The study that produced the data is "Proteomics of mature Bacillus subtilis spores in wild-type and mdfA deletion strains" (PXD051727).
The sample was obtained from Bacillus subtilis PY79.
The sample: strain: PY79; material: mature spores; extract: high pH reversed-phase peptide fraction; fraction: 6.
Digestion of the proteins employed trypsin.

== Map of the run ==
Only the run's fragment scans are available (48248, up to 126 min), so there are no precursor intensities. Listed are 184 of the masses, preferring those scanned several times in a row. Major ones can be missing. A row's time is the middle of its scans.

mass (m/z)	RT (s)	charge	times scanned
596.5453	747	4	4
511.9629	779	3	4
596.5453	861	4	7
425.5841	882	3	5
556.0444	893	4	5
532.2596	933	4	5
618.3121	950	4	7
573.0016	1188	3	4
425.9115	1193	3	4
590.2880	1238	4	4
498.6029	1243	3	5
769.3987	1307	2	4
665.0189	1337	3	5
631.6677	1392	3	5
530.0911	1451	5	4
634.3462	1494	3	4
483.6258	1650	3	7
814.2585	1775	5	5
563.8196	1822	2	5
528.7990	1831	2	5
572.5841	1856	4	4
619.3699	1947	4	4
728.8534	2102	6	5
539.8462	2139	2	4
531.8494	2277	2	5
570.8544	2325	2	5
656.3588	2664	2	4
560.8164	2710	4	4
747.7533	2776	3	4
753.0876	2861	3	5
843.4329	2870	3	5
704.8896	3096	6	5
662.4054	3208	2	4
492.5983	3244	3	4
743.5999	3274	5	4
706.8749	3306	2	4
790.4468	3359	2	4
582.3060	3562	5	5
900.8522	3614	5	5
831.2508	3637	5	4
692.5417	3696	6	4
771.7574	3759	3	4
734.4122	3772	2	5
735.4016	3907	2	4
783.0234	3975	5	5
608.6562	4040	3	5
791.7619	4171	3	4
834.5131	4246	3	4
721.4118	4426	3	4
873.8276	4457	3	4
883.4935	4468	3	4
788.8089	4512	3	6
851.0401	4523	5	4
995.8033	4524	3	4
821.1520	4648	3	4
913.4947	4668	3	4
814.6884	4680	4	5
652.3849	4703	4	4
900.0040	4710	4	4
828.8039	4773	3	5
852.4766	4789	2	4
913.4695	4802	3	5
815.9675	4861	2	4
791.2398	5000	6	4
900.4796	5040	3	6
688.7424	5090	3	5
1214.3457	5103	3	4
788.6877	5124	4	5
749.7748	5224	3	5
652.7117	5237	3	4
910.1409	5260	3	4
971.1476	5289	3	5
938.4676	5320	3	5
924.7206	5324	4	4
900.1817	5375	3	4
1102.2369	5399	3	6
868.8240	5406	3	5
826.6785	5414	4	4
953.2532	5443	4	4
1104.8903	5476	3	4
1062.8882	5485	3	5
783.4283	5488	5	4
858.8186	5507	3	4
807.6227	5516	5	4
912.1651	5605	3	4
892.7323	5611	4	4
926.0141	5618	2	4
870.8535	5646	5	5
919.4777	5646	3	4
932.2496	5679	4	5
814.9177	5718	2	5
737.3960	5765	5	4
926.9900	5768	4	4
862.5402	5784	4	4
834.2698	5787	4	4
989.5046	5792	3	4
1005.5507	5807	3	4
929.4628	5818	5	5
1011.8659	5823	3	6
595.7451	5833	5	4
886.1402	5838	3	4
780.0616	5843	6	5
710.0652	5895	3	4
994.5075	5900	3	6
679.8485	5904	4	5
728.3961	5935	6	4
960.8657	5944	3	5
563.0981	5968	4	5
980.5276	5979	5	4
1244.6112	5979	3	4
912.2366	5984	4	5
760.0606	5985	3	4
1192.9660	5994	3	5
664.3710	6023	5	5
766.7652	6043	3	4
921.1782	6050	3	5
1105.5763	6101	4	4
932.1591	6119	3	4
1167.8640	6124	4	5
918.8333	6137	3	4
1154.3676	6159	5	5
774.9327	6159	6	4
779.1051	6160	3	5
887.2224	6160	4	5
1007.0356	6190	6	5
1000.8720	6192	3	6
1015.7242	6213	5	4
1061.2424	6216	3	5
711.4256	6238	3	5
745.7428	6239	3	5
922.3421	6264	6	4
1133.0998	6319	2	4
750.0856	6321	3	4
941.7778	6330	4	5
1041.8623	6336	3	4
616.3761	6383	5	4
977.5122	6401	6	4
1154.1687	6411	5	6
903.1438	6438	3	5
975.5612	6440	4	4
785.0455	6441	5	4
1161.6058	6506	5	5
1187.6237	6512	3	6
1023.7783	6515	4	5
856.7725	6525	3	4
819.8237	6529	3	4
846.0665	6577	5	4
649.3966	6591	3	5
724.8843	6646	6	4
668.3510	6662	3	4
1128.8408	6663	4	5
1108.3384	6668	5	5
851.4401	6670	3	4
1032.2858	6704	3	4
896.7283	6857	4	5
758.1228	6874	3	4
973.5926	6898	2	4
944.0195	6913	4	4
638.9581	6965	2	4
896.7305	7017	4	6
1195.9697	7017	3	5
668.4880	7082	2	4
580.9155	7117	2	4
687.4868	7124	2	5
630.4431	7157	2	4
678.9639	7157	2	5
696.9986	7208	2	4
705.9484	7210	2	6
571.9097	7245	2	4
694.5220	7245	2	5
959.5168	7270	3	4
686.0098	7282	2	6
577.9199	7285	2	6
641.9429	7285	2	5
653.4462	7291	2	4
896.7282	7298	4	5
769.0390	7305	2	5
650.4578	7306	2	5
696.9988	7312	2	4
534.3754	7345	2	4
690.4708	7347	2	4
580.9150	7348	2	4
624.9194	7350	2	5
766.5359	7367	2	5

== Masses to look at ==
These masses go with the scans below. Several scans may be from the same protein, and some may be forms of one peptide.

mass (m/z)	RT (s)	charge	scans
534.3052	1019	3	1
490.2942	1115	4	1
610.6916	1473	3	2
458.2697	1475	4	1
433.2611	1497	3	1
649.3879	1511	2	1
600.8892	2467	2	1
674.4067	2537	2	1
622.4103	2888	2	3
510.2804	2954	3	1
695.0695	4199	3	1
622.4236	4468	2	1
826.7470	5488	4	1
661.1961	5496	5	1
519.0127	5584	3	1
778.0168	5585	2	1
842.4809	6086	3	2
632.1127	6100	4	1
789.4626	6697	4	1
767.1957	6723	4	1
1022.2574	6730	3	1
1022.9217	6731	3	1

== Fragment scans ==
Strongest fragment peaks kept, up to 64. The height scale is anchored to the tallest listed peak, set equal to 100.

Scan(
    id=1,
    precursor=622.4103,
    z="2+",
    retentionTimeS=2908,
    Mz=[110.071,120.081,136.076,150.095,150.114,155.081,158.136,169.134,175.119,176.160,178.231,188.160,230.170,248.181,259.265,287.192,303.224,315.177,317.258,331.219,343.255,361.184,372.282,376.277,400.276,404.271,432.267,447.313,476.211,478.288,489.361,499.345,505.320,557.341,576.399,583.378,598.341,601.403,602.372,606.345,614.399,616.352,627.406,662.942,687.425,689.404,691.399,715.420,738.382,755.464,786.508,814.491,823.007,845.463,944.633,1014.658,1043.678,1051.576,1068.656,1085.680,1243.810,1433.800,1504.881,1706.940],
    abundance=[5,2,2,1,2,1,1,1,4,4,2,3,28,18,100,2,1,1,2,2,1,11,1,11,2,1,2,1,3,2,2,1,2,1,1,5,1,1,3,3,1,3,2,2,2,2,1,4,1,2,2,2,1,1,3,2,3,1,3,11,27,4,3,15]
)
ID: (tmt)-GLVQQIK(tmt), strong, 90%
Protein: Probable 6-phospho-beta-glucosidase (licH, P46320)
Peak labels:
- y1, 376.277
- y2, 489.361
- b1, 287.192
- b2, 400.276
- b3, 499.345
- b4, 627.406
- b5, 755.464
- a2, 372.282
- p, 1243.810
- tag ion, 230.170
Probably mixed in: (tmt)-TTPSVVAFK(tmt)DGER (3+, m/z 622.36): y1 175.119, y3 361.184, b2 432.267, y4 476.211, b4 616.352, b5 715.420, b6 814.491, y7 1051.576, y11 1433.800, b10 1504.881

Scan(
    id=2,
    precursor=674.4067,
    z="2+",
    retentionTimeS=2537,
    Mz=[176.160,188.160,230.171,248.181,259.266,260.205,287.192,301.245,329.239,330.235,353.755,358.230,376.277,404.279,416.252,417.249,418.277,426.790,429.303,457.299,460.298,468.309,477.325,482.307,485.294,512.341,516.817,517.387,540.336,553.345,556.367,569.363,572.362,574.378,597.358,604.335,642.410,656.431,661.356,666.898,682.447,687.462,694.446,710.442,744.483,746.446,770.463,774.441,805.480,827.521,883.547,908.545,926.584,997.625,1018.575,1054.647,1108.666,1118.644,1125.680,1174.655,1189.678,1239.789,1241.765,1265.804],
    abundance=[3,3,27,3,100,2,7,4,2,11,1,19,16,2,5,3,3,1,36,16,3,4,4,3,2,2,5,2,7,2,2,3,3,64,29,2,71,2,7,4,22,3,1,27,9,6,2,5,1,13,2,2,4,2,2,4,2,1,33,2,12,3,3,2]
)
ID: (tmt)-GAVM(ox)GIPTK(tmt), very strong, 99%
Protein: Coproporphyrinogen III oxidase (cgoX, P32397)
Peak labels:
- y1, 376.277
- y2, 477.325
- y3, 574.378
- y4, 687.462
- y5, 744.483
- b1, 287.192
- b2, 358.230
- b3, 457.299
- b4, 604.335
- b5, 661.356
- b6, 774.441
- y2-NH3, 460.298
- y3-H2O, 556.367
- y6-CH4SO, 827.521
- y7-CH4SO, 926.584
- y8-CH4SO, 997.625
- b4-CH4SO, 540.336
- b5-CH4SO, 597.358
- b6-CH4SO, 710.442
- b8-CH4SO, 908.545
- a2, 330.235
- a3, 429.303
- a6, 746.446
- p-CH4SO++, 642.410
- tag ion, 230.171

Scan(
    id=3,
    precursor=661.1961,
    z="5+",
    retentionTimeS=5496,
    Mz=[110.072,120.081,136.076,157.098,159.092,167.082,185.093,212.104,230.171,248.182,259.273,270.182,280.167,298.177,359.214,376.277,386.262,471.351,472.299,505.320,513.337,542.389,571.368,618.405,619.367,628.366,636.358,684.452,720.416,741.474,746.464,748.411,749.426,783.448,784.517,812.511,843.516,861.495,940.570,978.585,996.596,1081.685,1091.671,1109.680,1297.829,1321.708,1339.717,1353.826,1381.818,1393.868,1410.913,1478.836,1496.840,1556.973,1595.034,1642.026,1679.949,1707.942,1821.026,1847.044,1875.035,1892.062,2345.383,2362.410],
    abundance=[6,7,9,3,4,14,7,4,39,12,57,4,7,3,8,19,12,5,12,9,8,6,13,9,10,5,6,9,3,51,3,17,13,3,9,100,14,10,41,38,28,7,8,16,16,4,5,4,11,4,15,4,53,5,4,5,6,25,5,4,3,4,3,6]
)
ID: (tmt)-ELFELYK(tmt)DPNLAIK(tmt)PPQLEK(tmt), very strong, 99%
Protein: Probable 6-phospho-beta-glucosidase (licH, P46320)
Peak labels:
- y1, 376.277
- y2, 505.320
- y3, 618.405
- y4, 746.464
- y5, 843.516
- y6, 940.570
- y7, 1297.829
- y8, 1410.913
- y9++, 741.474
- y10, 1595.034
- b1, 359.214
- b2, 472.299
- b3, 619.367
- b4, 748.411
- b5, 861.495
- b7, 1381.818
- b8, 1496.840
- b10, 1707.942
- b11, 1821.026
- b12, 1892.062
- b14, 2362.410
- b8-H2O, 1478.836
- b12-NH3, 1875.035
- b14-NH3, 2345.383
- a4, 720.416
- a7, 1353.826
- a10, 1679.949
- internal-PN, 212.104
- internal-IK(tmt), 471.351
- internal-AIK(tmt), 542.389
- internal-YK(tmt)D, 636.358
- imm. F, 120.081
- imm. Y, 136.076
- tag ion, 230.171

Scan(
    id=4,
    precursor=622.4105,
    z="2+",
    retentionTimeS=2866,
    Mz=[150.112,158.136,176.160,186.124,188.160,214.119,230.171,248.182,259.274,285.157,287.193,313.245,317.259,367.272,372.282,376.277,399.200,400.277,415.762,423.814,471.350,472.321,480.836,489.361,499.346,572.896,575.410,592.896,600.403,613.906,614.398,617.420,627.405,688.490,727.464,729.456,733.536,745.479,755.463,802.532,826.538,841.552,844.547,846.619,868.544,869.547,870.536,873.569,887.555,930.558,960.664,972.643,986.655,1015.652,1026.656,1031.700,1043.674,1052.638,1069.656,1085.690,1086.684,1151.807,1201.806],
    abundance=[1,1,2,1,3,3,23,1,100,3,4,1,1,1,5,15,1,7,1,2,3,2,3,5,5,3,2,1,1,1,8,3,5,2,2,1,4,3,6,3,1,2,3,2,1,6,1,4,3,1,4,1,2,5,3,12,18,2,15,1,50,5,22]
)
The same precursor as scan 1. Shared peaks include scan 1's b1, b2, b3, b4, b5, y1 and y2.
ID: (tmt)-GLVQQIK(tmt), very strong, 99%
Protein: Probable 6-phospho-beta-glucosidase (licH, P46320)
Peak labels:
- y1, 376.277
- y2, 489.361
- y3, 617.420
- y4, 745.479
- y5, 844.547
- b1, 287.193
- b2, 400.277
- b3, 499.346
- b4, 627.405
- b5, 755.463
- b6, 868.544
- y4-H2O, 727.464
- a2, 372.282
- a3, 471.350
- tag ion, 230.171

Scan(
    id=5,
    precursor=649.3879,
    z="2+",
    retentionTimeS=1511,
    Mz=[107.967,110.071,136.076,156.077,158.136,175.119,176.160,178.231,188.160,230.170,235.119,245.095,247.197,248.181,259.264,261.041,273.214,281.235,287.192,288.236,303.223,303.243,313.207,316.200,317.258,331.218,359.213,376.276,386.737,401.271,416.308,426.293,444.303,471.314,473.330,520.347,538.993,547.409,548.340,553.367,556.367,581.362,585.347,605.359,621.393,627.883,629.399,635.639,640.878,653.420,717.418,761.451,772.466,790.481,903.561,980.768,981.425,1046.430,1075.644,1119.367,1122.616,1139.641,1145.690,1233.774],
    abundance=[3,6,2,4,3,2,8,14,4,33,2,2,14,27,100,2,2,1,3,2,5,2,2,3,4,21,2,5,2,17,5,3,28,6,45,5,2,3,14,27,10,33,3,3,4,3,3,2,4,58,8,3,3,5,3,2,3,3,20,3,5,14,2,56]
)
ID: (tmt)-TLHPM(ox)PK(tmt), very strong, 98%
Protein: Coproporphyrinogen III oxidase (cgoX, P32397)
Peak labels:
- y1, 376.276
- y2, 473.330
- y4, 717.418
- y4++, 359.213
- b1, 331.218
- b2, 444.303
- b3, 581.362
- y3-CH4SO, 556.367
- y4-CH4SO, 653.420
- y5-CH4SO, 790.481
- y6-CH4SO, 903.561
- b2-H2O, 426.293
- b5-CH4SO, 761.451
- a1, 303.223
- a2, 416.308
- a3, 553.367
- p-NH3++, 640.878
- imm. H, 110.071
- tag ion, 230.170

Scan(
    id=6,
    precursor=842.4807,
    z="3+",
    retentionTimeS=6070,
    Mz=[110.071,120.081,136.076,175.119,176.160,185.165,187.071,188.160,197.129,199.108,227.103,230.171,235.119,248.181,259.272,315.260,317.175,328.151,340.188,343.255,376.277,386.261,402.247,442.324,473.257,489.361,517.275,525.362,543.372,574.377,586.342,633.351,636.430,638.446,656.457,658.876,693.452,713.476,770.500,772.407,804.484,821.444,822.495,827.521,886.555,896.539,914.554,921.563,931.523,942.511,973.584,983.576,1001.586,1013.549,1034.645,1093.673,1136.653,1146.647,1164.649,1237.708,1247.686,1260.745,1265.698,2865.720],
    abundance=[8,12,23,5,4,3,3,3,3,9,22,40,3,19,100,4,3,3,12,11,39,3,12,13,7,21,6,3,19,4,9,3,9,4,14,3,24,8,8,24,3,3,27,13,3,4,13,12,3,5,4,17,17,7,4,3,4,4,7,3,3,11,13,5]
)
ID: (tmt)-IVTIGGGSSYTPELVEGFIK(tmt), very strong, 99%
Protein: Probable 6-phospho-beta-glucosidase (licH, P46320)
Peak labels:
- y1, 376.277
- y2, 489.361
- y3, 636.430
- y4, 693.452
- y5, 822.495
- y6, 921.563
- y7, 1034.645
- y9, 1260.745
- b1, 343.255
- b2, 442.324
- b3, 543.372
- b4, 656.457
- b5, 713.476
- b6, 770.500
- b7, 827.521
- b8, 914.554
- b9, 1001.586
- b10, 1164.649
- b11, 1265.698
- y5-H2O, 804.484
- b3-H2O, 525.362
- b4-H2O, 638.446
- b8-H2O, 896.539
- b9-H2O, 983.576
- b10-H2O, 1146.647
- b11-H2O, 1247.686
- a1, 315.260
- a8, 886.555
- a9, 973.584
- a10, 1136.653
- a11, 1237.708
- internal-EG, 187.071
- internal-TP, 199.108
- internal-PE, 227.103
- internal-TPE, 328.151
- internal-PEL, 340.188
- imm. F, 120.081
- imm. Y, 136.076
- tag ion, 230.171

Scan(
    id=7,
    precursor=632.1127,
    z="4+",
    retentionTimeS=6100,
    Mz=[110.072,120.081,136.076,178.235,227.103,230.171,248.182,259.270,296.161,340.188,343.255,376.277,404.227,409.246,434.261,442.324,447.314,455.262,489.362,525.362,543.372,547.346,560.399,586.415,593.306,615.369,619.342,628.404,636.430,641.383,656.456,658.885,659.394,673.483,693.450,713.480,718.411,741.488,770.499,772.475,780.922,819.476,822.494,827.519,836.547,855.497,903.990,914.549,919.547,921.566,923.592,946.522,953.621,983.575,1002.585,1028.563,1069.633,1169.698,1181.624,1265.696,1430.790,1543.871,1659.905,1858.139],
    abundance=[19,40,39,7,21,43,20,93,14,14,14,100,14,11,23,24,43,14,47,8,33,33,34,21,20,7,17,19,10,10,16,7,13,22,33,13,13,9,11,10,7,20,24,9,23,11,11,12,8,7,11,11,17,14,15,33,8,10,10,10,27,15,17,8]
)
The same neutral mass as scan 6, in a different charge state and at about the same time. Recurring here: scan 6's b8, b11, y1, y2, y3, y4, y5 and y6.
ID: (tmt)-IVTIGGGSSYTPELVEGFIK(tmt), very strong, 99%
Protein: Probable 6-phospho-beta-glucosidase (licH, P46320)
Peak labels:
- y1, 376.277
- y2, 489.362
- y3, 636.430
- y4, 693.450
- y5, 822.494
- y6, 921.566
- b1, 343.255
- b2, 442.324
- b3, 543.372
- b4, 656.456
- b5, 713.480
- b6, 770.499
- b7, 827.519
- b8, 914.549
- b11, 1265.696
- b3-H2O, 525.362
- b9-H2O, 983.575
- internal-PEL, 340.188
- imm. F, 120.081
- imm. Y, 136.076
- tag ion, 230.171

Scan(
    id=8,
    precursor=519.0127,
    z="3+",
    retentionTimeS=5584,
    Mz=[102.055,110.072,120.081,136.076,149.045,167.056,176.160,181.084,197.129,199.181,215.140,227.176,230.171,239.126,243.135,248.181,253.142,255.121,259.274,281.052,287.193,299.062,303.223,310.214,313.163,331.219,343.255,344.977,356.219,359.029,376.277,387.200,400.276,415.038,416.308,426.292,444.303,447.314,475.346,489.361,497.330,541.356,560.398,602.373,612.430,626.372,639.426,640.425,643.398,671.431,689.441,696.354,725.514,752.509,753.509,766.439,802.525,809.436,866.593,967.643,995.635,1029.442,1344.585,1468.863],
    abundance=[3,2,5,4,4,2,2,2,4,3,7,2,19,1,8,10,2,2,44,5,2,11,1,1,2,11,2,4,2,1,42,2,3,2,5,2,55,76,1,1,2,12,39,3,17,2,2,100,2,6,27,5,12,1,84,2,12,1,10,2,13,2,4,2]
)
ID: (tmt)-TIPVILEIAK(tmt), very strong, 99%
Protein: Probable 6-phospho-beta-glucosidase (licH, P46320)
Peak labels:
- y1, 376.277
- y2, 447.314
- y3, 560.398
- y4, 689.441
- y5, 802.525
- b1, 331.219
- b2, 444.303
- b3, 541.356
- b4, 640.425
- b5, 753.509
- b6, 866.593
- b7, 995.635
- y4-H2O, 671.431
- b2-H2O, 426.292
- a1, 303.223
- a2, 416.308
- a4, 612.430
- a5, 725.514
- a7, 967.643
- internal-PV, 197.129
- internal-IL-CO, 199.181
- internal-LE-CO, 215.140
- internal-IL, 227.176
- internal-LE, 243.135
- internal-IPV, 310.214
- internal-ILE, 356.219
- imm. E, 102.055
- tag ion, 230.171

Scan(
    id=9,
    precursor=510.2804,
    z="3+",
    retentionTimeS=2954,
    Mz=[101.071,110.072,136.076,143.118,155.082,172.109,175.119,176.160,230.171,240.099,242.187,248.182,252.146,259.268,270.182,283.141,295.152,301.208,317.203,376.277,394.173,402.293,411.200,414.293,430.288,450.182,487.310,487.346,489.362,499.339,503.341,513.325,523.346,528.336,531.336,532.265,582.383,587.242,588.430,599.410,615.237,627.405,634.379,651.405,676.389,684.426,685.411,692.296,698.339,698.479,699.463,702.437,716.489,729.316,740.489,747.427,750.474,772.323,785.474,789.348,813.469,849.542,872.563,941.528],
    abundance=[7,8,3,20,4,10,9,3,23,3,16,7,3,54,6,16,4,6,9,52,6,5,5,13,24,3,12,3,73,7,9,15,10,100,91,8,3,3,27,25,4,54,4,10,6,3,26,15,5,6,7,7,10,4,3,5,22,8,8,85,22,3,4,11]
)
ID: (tmt)-ALNVIPC(cam)GYHR, very strong, 99%
Protein: Probable 6-phospho-beta-glucosidase (licH, P46320)
Peak labels:
- y1, 175.119
- y4, 532.265
- y5, 692.296
- y6, 789.348
- b1, 301.208
- b2, 414.293
- b3, 528.336
- b4, 627.405
- b5, 740.489
- y2-NH3, 295.152
- y6-NH3, 772.323
- a4, 599.410
- internal-PC(cam)GYH, 615.237
- imm. H, 110.072
- imm. Y, 136.076
- tag ion, 230.171

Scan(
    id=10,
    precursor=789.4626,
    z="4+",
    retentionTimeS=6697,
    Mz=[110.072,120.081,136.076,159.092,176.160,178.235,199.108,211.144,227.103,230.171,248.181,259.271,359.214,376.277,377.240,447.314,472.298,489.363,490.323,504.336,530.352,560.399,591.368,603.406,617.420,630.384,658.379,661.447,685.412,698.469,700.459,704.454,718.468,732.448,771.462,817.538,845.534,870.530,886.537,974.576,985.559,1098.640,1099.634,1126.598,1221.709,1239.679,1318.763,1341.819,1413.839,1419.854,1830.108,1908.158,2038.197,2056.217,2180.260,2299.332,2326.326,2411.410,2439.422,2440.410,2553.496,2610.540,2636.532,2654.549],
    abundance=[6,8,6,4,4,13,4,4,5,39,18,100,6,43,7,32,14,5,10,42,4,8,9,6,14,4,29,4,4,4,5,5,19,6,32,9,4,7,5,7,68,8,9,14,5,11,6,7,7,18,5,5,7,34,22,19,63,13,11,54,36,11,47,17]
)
ID: (tmt)-ELWLVDIPEGEEK(tmt)LNIVGTLAK(tmt) selected as M+1, moderate, 80% or (tmt)-ELWLVDIPEGEEK(tmt)LN(deam)IVGTLAK(tmt), very weak, 15%
Protein: Probable 6-phospho-beta-glucosidase (licH, P46320)
Peak labels (best match):
- y1, 376.277
- y2, 447.314
- y3, 560.399
- y4, 661.447
- y5, 718.468
- y6, 817.538
- y13, 1830.108
- y15, 2056.217
- b1, 359.214
- b2, 472.298
- b3, 658.379
- b4, 771.462
- b5, 870.530
- b6, 985.559
- b7, 1098.640
- y5-H2O, 700.459
- y15-H2O, 2038.197
- a3, 630.384
- imm. W, 159.092
- tag ion, 230.171
- b7 M+1, 1099.634

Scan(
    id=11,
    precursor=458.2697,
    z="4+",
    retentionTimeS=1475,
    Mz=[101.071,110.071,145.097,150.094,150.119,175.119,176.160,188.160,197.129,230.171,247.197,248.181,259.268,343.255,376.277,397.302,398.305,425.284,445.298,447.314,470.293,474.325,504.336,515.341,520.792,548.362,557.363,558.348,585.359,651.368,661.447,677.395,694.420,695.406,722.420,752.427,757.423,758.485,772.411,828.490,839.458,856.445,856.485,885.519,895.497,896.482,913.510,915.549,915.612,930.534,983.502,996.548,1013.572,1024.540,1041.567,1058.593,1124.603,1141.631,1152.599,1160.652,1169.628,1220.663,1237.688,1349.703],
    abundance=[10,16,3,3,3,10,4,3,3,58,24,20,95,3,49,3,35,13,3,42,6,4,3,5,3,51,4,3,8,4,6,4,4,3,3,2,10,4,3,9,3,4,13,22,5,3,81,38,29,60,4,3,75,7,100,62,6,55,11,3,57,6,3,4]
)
ID: (tmt)-TRPQGSGQQLTAK(tmt), very strong, 99%
Protein: Coproporphyrinogen III oxidase (cgoX, P32397)
Peak labels:
- y1, 376.277
- y2, 447.314
- y3, 548.362
- y4, 661.447
- b6, 856.485
- b7, 913.510
- b8, 1041.567
- b9, 1169.628
- b2-NH3, 470.293
- b4-H2O, 694.420
- b4-NH3, 695.406
- b5-NH3, 752.427
- b6-NH3, 839.458
- b7-H2O, 895.497
- b7-NH3, 896.482
- b8-NH3, 1024.540
- b9-NH3, 1152.599
- a6, 828.490
- a7, 885.519
- a8, 1013.572
- a9, 1141.631
- imm. Q, 101.071
- tag ion, 230.171

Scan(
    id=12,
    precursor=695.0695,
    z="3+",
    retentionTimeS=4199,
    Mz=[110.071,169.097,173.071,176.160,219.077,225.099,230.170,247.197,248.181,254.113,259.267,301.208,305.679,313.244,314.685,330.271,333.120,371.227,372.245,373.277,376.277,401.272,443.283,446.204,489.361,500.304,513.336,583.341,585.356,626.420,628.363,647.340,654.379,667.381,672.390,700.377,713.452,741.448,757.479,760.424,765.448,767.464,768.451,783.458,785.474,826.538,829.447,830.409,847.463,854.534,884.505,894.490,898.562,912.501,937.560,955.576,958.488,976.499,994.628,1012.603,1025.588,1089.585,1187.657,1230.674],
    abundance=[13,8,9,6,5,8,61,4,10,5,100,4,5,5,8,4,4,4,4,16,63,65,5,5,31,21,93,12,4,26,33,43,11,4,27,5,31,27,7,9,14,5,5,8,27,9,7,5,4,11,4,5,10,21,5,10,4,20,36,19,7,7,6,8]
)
ID: (tmt)-AAAGM(ox)LSELPAISHLK(tmt), very strong, 99%
Protein: Coproporphyrinogen III oxidase (cgoX, P32397)
Peak labels:
- y1, 376.277
- y2, 489.361
- y3, 626.420
- y4, 713.452
- y5, 826.538
- y7, 994.628
- b1, 301.208
- b2, 372.245
- b3, 443.283
- b4, 500.304
- b5, 647.340
- b6, 760.424
- b7, 847.463
- b8, 976.499
- b9, 1089.585
- y12-H2O++, 783.458
- b5-CH4SO, 583.341
- b7-H2O, 829.447
- b8-CH4SO, 912.501
- b8-H2O, 958.488
- b9-CH4SO, 1025.588
- imm. H, 110.071
- tag ion, 230.170

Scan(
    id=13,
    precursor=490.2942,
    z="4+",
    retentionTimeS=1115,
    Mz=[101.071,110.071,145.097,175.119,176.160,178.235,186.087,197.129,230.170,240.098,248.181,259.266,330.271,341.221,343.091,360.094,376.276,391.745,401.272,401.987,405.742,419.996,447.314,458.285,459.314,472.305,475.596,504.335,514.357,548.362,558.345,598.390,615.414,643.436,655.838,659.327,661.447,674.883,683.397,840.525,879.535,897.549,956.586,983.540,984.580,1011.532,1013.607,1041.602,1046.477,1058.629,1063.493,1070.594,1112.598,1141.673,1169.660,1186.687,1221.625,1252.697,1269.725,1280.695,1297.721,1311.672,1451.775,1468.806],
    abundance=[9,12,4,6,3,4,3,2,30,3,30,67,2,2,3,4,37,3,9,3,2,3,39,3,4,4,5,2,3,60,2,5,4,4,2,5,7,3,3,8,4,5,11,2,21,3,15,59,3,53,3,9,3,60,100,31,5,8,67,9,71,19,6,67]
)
Relative to scan 11, this peptide measures about 128.10 Da heavier. Shared peaks include that scan's y1, y2, y3 and y4. Moved by the same mass: that scan's b6 to 984.580 (b7 here), b7 to 1041.602 (b8 here), b8 to 1169.660 (b9 here), b9 to 1297.721 (b10 here).
ID: K(tmt)TRPQGSGQQLTAK(tmt), strong, 95%
Protein: Coproporphyrinogen III oxidase (cgoX, P32397)
Peak labels:
- y1, 376.276
- y2, 447.314
- y3, 548.362
- y4, 661.447
- b2, 459.314
- b3, 615.414
- b5, 840.525
- b6, 897.549
- b7, 984.580
- b8, 1041.602
- b9, 1169.660
- b10, 1297.721
- y4-H2O, 643.436
- b3-NH3, 598.390
- b6-H2O, 879.535
- b10-NH3, 1280.695
- a1, 330.271
- a7, 956.586
- a8, 1013.607
- a9, 1141.673
- a10, 1269.725
- internal-QG, 186.087
- imm. Q, 101.071
- tag ion, 230.170

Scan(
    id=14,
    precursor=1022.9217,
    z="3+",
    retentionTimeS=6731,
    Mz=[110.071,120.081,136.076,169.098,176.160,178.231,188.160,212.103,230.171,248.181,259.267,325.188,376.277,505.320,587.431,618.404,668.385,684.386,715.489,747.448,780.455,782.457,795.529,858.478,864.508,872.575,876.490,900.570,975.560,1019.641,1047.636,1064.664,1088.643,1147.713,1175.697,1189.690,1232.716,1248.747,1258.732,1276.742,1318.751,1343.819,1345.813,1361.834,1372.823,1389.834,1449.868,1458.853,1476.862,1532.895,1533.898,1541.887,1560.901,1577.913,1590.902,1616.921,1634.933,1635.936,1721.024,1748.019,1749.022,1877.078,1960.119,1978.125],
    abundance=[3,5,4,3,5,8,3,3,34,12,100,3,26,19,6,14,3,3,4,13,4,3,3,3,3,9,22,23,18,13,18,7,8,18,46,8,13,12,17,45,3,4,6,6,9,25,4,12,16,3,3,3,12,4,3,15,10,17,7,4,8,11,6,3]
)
ID: (tmt)-K(tmt)QGQFQTLSTGLQTLVEEIEK(tmt) selected as M+2, weak, 55% or (tmt)-K(tmt)QGQFQTLSTGLQ(deam)TLVEEIEK(tmt) selected as M+1, weak, 45%
Protein: Coproporphyrinogen III oxidase (cgoX, P32397)
Peak labels (best match):
- y1, 376.277
- y2, 505.320
- y3, 618.404
- y4, 747.448
- y5, 876.490
- y6, 975.560
- y7, 1088.643
- y8, 1189.690
- b1, 587.431
- b2, 715.489
- b4, 900.570
- b5, 1047.636
- b6, 1175.697
- b7, 1276.742
- b8, 1389.834
- b9, 1476.862
- b10, 1577.913
- b11, 1634.933
- b12, 1748.019
- y5-H2O, 858.478
- b7-H2O, 1258.732
- b9-H2O, 1458.853
- b10-H2O++, 780.455
- b11-H2O, 1616.921
- a4, 872.575
- a5, 1019.641
- a7, 1248.747
- a8, 1361.834
- imm. F, 120.081
- tag ion, 230.171
- b11 M+1, 1635.936
- b12 M+1, 1749.022

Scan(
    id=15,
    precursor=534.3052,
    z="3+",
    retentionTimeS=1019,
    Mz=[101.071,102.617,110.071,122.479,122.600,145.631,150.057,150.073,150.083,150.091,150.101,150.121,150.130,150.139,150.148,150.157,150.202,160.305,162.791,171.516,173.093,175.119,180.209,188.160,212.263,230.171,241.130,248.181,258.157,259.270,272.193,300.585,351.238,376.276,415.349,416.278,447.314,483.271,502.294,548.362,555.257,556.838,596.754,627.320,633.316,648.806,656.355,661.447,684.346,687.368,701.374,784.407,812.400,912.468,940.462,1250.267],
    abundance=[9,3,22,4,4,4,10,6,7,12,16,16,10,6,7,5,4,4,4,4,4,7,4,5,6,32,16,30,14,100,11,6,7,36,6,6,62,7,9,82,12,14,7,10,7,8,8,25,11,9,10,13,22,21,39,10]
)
Compared with scan 11, the neutral mass is about 229.16 Da lighter. The peaks in common include scan 11's y1, y2, y3 and y4. Moved by the same mass: scan 11's b6 to 627.320, b7 to 684.346, b8 to 812.400, b9 to 940.462.
ID: TRPQGSGQQLTAK(tmt), very strong, 99%
Protein: Coproporphyrinogen III oxidase (cgoX, P32397)
Peak labels:
- y1, 376.276
- y2, 447.314
- y3, 548.362
- y4, 661.447
- b2, 258.157
- b4, 483.271
- b6, 627.320
- b7, 684.346
- b8, 812.400
- b9, 940.462
- b2-NH3, 241.130
- a8, 784.407
- a9, 912.468
- internal-PQGSGQ, 555.257
- imm. Q, 101.071
- tag ion, 230.171

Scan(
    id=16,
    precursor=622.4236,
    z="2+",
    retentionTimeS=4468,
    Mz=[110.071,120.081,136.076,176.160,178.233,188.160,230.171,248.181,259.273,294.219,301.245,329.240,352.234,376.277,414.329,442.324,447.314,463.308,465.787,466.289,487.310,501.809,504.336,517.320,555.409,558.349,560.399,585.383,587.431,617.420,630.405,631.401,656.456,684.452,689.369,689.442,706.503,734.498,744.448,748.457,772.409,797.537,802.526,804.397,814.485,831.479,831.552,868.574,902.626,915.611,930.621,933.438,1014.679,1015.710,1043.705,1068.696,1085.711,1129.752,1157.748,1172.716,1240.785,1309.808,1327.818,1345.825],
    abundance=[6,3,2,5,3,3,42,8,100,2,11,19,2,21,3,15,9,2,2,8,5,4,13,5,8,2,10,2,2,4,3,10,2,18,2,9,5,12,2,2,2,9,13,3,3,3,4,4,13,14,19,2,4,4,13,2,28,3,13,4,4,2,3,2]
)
Relative to scan 8, the neutral mass is about 311.18 Da lighter. The peaks in common include that scan's y1, y2, y3, y4 and y5. Moved by the same mass: that scan's b4 to 329.240 (b1 here), b5 to 442.324 (b2 here), b6 to 555.409 (b3 here), b7 to 684.452 (b4 here).
ID: (tmt)-VILEIAK(tmt), strong, 95%
Protein: Probable 6-phospho-beta-glucosidase (licH, P46320) (or a close relative)
Peak labels:
- y1, 376.277
- y2, 447.314
- y3, 560.399
- y4, 689.442
- y5, 802.526
- y6, 915.611
- b1, 329.240
- b2, 442.324
- b3, 555.409
- b4, 684.452
- b5, 797.537
- b6, 868.574
- a1, 301.245
- a2, 414.329
- a4, 656.456
- tag ion, 230.171
Probably mixed in: (tmt)-K(tmt)FPVLNTSIDDK(tmt)TDEVIQK(tmt) (5+, m/z 622.17): y2 504.336, y3 617.420, b2 734.498, b3 831.552, b4 930.621, b5 1043.705, b6 1157.748, b8 1345.825

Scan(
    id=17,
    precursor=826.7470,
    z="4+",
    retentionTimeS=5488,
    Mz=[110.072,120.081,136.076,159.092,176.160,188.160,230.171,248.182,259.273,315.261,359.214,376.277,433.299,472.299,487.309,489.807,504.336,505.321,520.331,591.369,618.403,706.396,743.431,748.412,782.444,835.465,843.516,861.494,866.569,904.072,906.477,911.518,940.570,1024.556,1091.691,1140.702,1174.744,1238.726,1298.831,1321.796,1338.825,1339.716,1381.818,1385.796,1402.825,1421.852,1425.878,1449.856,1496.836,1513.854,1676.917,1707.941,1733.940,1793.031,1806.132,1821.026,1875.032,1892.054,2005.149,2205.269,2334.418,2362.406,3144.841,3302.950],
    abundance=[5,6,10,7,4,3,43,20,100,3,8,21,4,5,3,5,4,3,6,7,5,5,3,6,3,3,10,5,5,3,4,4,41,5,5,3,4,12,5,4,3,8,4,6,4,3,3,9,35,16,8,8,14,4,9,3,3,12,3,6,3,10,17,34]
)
ID: (tmt)-ELFELYK(tmt)DPNLAIK(tmt)PPQLEK(tmt) selected as M+2, very strong, 99%
Protein: Probable 6-phospho-beta-glucosidase (licH, P46320)
Peak labels:
- y1, 376.277
- y2, 505.321
- y3, 618.403
- y5, 843.516
- y6, 940.570
- y12, 1806.132
- b1, 359.214
- b2, 472.299
- b4, 748.412
- b5, 861.494
- b6, 1024.556
- b7, 1381.818
- b8, 1496.836
- b10, 1707.941
- b11, 1821.026
- b12, 1892.054
- b13, 2005.149
- b14, 2362.406
- y2-H2O, 487.309
- b12-NH3, 1875.032
- a3, 591.369
- a11, 1793.031
- a14, 2334.418
- internal-PNLAIK(tmt), 866.569
- imm. F, 120.081
- imm. Y, 136.076
- tag ion, 230.171

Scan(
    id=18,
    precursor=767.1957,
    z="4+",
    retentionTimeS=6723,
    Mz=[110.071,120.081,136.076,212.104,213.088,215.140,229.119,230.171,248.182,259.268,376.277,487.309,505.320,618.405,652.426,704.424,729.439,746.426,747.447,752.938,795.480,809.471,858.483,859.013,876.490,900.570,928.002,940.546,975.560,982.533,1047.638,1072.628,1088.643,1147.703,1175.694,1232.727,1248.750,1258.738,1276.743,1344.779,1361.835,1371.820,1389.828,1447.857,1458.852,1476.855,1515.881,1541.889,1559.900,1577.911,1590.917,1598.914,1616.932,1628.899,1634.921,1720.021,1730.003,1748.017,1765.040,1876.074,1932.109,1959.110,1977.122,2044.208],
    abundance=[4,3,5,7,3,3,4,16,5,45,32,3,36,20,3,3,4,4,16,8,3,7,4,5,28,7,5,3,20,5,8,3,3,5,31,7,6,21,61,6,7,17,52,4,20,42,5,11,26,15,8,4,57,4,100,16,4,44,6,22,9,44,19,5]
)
ID: (tmt)-K(tmt)QGQFQTLSTGLQTLVEEIEK(tmt) selected as M+1, very strong, 99%
Protein: Coproporphyrinogen III oxidase (cgoX, P32397)
Peak labels:
- y1, 376.277
- y2, 505.320
- y3, 618.405
- y4, 747.447
- y5, 876.490
- y6, 975.560
- y7, 1088.643
- b4, 900.570
- b5, 1047.638
- b6, 1175.694
- b7, 1276.743
- b8, 1389.828
- b9, 1476.855
- b10, 1577.911
- b11, 1634.921
- b12, 1748.017
- b13, 1876.074
- b14, 1977.122
- y2-H2O, 487.309
- y4-H2O, 729.439
- y5-H2O, 858.483
- b7-H2O, 1258.738
- b8-H2O, 1371.820
- b9-H2O, 1458.852
- b10-H2O, 1559.900
- b11-H2O, 1616.932
- b12-H2O, 1730.003
- b14-H2O, 1959.110
- a6, 1147.703
- a7, 1248.750
- a8, 1361.835
- a12, 1720.021
- internal-TL, 215.140
- internal-VE, 229.119
- imm. F, 120.081
- tag ion, 230.171

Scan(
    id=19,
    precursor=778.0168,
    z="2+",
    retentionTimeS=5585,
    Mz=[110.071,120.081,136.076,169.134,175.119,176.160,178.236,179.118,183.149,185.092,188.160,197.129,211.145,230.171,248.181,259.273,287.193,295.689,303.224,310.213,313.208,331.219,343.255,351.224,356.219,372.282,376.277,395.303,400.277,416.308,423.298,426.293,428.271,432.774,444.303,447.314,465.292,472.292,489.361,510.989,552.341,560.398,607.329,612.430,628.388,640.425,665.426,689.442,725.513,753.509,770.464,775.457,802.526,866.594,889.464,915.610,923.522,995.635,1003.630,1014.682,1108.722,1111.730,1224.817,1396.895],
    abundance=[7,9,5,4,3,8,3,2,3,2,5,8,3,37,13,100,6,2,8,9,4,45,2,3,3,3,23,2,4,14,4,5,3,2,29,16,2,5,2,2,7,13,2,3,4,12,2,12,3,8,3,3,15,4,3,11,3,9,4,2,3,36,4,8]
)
The same neutral mass as scan 8, in a different charge state and at about the same time. The peaks in common include that scan's b5, b6, b7, y1, y2, y3, y4 and y5.
ID: (tmt)-TIPVILEIAK(tmt), very strong, 99%
Protein: Probable 6-phospho-beta-glucosidase (licH, P46320)
Peak labels:
- y1, 376.277
- y2, 447.314
- y3, 560.398
- y4, 689.442
- y5, 802.526
- y6, 915.610
- y7, 1014.682
- y8, 1111.730
- y9, 1224.817
- b1, 331.219
- b2, 444.303
- b4, 640.425
- b5, 753.509
- b6, 866.594
- b7, 995.635
- b8, 1108.722
- b2-H2O, 426.293
- a1, 303.224
- a2, 416.308
- a4, 612.430
- a5, 725.513
- internal-PV-CO, 169.134
- internal-IP-CO, 183.149
- internal-PV, 197.129
- internal-IP, 211.145
- internal-IPV, 310.213
- internal-ILE, 356.219
- internal-IPVI, 423.298
- internal-PVILE, 552.341
- internal-PVILEI, 665.426
- tag ion, 230.171

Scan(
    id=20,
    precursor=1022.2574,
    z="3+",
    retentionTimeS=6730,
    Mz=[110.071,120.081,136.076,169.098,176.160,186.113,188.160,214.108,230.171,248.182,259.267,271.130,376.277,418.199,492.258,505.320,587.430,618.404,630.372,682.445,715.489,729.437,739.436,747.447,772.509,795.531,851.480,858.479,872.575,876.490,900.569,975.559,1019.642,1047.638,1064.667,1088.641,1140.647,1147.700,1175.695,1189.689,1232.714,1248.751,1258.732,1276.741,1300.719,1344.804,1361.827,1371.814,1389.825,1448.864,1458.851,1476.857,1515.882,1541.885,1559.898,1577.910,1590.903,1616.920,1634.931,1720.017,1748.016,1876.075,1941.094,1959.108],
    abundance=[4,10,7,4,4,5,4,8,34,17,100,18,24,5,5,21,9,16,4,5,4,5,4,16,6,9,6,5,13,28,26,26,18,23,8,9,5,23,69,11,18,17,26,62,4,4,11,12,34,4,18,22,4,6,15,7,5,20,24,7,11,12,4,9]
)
ID: (tmt)-K(tmt)QGQFQTLSTGLQTLVEEIEK(tmt), very strong, 99%
Protein: Coproporphyrinogen III oxidase (cgoX, P32397)
Peak labels:
- y1, 376.277
- y2, 505.320
- y3, 618.404
- y4, 747.447
- y5, 876.490
- y6, 975.559
- y7, 1088.641
- y8, 1189.689
- b1, 587.430
- b2, 715.489
- b3, 772.509
- b4, 900.569
- b5, 1047.638
- b6, 1175.695
- b7, 1276.741
- b8, 1389.825
- b9, 1476.857
- b10, 1577.910
- b11, 1634.931
- b12, 1748.016
- b13, 1876.075
- y4-H2O, 729.437
- y5-H2O, 858.479
- y9-NH3, 1300.719
- b7-H2O, 1258.732
- b8-H2O, 1371.814
- b9-H2O, 1458.851
- b10-H2O, 1559.898
- b11-H2O, 1616.920
- b14-H2O, 1959.108
- a4, 872.575
- a5, 1019.642
- a6, 1147.700
- a7, 1248.751
- a8, 1361.827
- a9, 1448.864
- a12, 1720.017
- imm. F, 120.081
- tag ion, 230.171

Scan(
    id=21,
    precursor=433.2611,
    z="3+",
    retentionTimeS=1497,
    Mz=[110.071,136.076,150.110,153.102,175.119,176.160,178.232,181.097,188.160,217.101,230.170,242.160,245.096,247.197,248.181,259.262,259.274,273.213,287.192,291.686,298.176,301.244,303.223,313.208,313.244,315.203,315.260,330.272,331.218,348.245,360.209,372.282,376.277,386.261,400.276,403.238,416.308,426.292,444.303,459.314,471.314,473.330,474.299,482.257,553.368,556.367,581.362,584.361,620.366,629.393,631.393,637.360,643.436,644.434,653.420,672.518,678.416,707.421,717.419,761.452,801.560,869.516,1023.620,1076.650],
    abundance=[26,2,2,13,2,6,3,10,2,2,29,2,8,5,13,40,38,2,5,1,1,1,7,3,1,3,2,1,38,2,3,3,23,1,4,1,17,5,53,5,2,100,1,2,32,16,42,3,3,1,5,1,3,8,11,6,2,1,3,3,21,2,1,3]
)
The same neutral mass as scan 5, in a different charge state and at about the same time. Recurring here: that scan's b1, b2, b3, y1, y2 and y4.
ID: (tmt)-TLHPM(ox)PK(tmt), very strong, 99%
Protein: Coproporphyrinogen III oxidase (cgoX, P32397)
Peak labels:
- y1, 376.277
- y2, 473.330
- y3, 620.366
- y4, 717.419
- b1, 331.218
- b2, 444.303
- b3, 581.362
- b4, 678.416
- y3-CH4SO, 556.367
- y4-CH4SO, 653.420
- b2-H2O, 426.292
- b5-CH4SO, 761.452
- a1, 303.223
- a2, 416.308
- a3, 553.368
- internal-PM(ox)-CO, 217.101
- internal-PM(ox), 245.096
- imm. H, 110.071
- tag ion, 230.170

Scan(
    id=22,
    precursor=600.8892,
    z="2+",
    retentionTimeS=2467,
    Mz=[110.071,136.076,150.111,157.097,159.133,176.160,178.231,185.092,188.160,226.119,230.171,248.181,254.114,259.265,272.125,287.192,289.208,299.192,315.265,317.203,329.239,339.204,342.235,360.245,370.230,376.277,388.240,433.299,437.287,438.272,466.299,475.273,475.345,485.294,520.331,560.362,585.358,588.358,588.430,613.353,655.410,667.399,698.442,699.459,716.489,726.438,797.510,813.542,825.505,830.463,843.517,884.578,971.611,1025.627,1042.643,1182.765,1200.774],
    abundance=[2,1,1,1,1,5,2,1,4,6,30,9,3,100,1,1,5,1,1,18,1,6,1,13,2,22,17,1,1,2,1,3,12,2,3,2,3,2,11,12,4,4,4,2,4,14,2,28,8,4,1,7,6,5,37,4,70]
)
ID: (tmt)-SAPQLVK(tmt), very strong, 99%
Protein: Coproporphyrinogen III oxidase (cgoX, P32397)
Peak labels:
- y1, 376.277
- y2, 475.345
- y3, 588.430
- y4, 716.489
- y5, 813.542
- y6, 884.578
- b1, 317.203
- b2, 388.240
- b3, 485.294
- b4, 613.353
- b5, 726.438
- b6, 825.505
- y4-NH3, 699.459
- b2-H2O, 370.230
- a1, 289.208
- a2, 360.245
- a4, 585.358
- a5, 698.442
- a6, 797.510
- p, 1200.774
- internal-PQL, 339.204
- internal-PQLV, 438.272
- tag ion, 230.171

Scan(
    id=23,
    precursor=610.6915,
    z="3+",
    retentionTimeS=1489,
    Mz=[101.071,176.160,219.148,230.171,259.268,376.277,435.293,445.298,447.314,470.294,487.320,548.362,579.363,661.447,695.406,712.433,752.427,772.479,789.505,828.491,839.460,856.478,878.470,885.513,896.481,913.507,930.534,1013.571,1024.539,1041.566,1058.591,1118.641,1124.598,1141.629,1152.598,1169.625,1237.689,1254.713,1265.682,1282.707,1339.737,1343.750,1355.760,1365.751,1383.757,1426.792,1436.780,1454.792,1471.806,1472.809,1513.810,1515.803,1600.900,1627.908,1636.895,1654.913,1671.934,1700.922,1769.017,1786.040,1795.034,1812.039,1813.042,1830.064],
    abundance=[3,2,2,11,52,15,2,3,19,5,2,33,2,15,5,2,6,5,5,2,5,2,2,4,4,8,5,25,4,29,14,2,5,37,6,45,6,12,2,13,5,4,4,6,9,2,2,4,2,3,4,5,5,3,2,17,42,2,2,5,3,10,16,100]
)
Same neutral mass as scan 11, in a different charge state and at about the same time. Recurring here: that scan's b6, b7, b8, b9, y1, y2, y3 and y4.
ID: (tmt)-TRPQGSGQQLTAK(tmt), very strong, 99%
Protein: Coproporphyrinogen III oxidase (cgoX, P32397)
Peak labels:
- y1, 376.277
- y2, 447.314
- y3, 548.362
- y4, 661.447
- y5, 789.505
- y9, 1118.641
- y11, 1343.750
- b2, 487.320
- b4, 712.433
- b6, 856.478
- b7, 913.507
- b8, 1041.566
- b9, 1169.625
- b10, 1282.707
- b11, 1383.757
- b12, 1454.792
- y5-NH3, 772.479
- b2-NH3, 470.294
- b4-NH3, 695.406
- b5-NH3, 752.427
- b6-NH3, 839.460
- b7-NH3, 896.481
- b8-NH3, 1024.539
- b9-NH3, 1152.598
- b10-NH3, 1265.682
- b11-H2O, 1365.751
- b12-H2O, 1436.780
- a6, 828.491
- a7, 885.513
- a8, 1013.571
- a9, 1141.629
- a10, 1254.713
- a11, 1355.760
- a12, 1426.792
- p, 1830.064
- imm. Q, 101.071
- tag ion, 230.171

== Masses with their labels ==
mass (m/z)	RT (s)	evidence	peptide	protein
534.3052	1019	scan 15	TRPQGSGQQLTAK(tmt)	cgoX
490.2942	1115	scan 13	K(tmt)TRPQGSGQQLTAK(tmt)	cgoX
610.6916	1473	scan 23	(tmt)-TRPQGSGQQLTAK(tmt)	cgoX
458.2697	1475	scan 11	(tmt)-TRPQGSGQQLTAK(tmt)	cgoX
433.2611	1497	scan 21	(tmt)-TLHPM(ox)PK(tmt)	cgoX
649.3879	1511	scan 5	(tmt)-TLHPM(ox)PK(tmt)	cgoX
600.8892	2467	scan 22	(tmt)-SAPQLVK(tmt)	cgoX
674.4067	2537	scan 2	(tmt)-GAVM(ox)GIPTK(tmt)	cgoX
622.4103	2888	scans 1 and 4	(tmt)-GLVQQIK(tmt)	licH
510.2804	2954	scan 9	(tmt)-ALNVIPC(cam)GYHR	licH
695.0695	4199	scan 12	(tmt)-AAAGM(ox)LSELPAISHLK(tmt)	cgoX
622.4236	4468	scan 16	(tmt)-VILEIAK(tmt)	licH (or a close relative)
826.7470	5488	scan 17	(tmt)-ELFELYK(tmt)DPNLAIK(tmt)PPQLEK(tmt) selected as M+2	licH
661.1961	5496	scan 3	(tmt)-ELFELYK(tmt)DPNLAIK(tmt)PPQLEK(tmt)	licH
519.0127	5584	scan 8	(tmt)-TIPVILEIAK(tmt)	licH
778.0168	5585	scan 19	(tmt)-TIPVILEIAK(tmt)	licH
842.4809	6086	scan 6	(tmt)-IVTIGGGSSYTPELVEGFIK(tmt)	licH
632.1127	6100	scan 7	(tmt)-IVTIGGGSSYTPELVEGFIK(tmt)	licH
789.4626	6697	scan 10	(tmt)-ELWLVDIPEGEEK(tmt)LNIVGTLAK(tmt) selected as M+1 (uncertain)	licH
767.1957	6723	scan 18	(tmt)-K(tmt)QGQFQTLSTGLQTLVEEIEK(tmt) selected as M+1	cgoX
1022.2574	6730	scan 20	(tmt)-K(tmt)QGQFQTLSTGLQTLVEEIEK(tmt)	cgoX
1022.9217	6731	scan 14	(tmt)-K(tmt)QGQFQTLSTGLQTLVEEIEK(tmt) selected as M+2 (uncertain)	cgoX

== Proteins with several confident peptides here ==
- Scans 1, 3, 4, 6, 7, 8, 9, 10, 16, 17 and 19: 7 peptides of Probable 6-phospho-beta-glucosidase (licH, P46320). These scans cover residues 7-26, 35-56, 125-134, 248-258, 290-309 and 378-384 of its 442 residues. 1 of the peptides could also come from a close relative.
- Scans 2, 5, 11, 12, 13, 14, 15, 18, 20, 21, 22 and 23: 7 peptides of Coproporphyrinogen III oxidase (cgoX, P32397). These scans cover residues 73-79, 102-117, 209-243 and 289-304 of its 470 residues.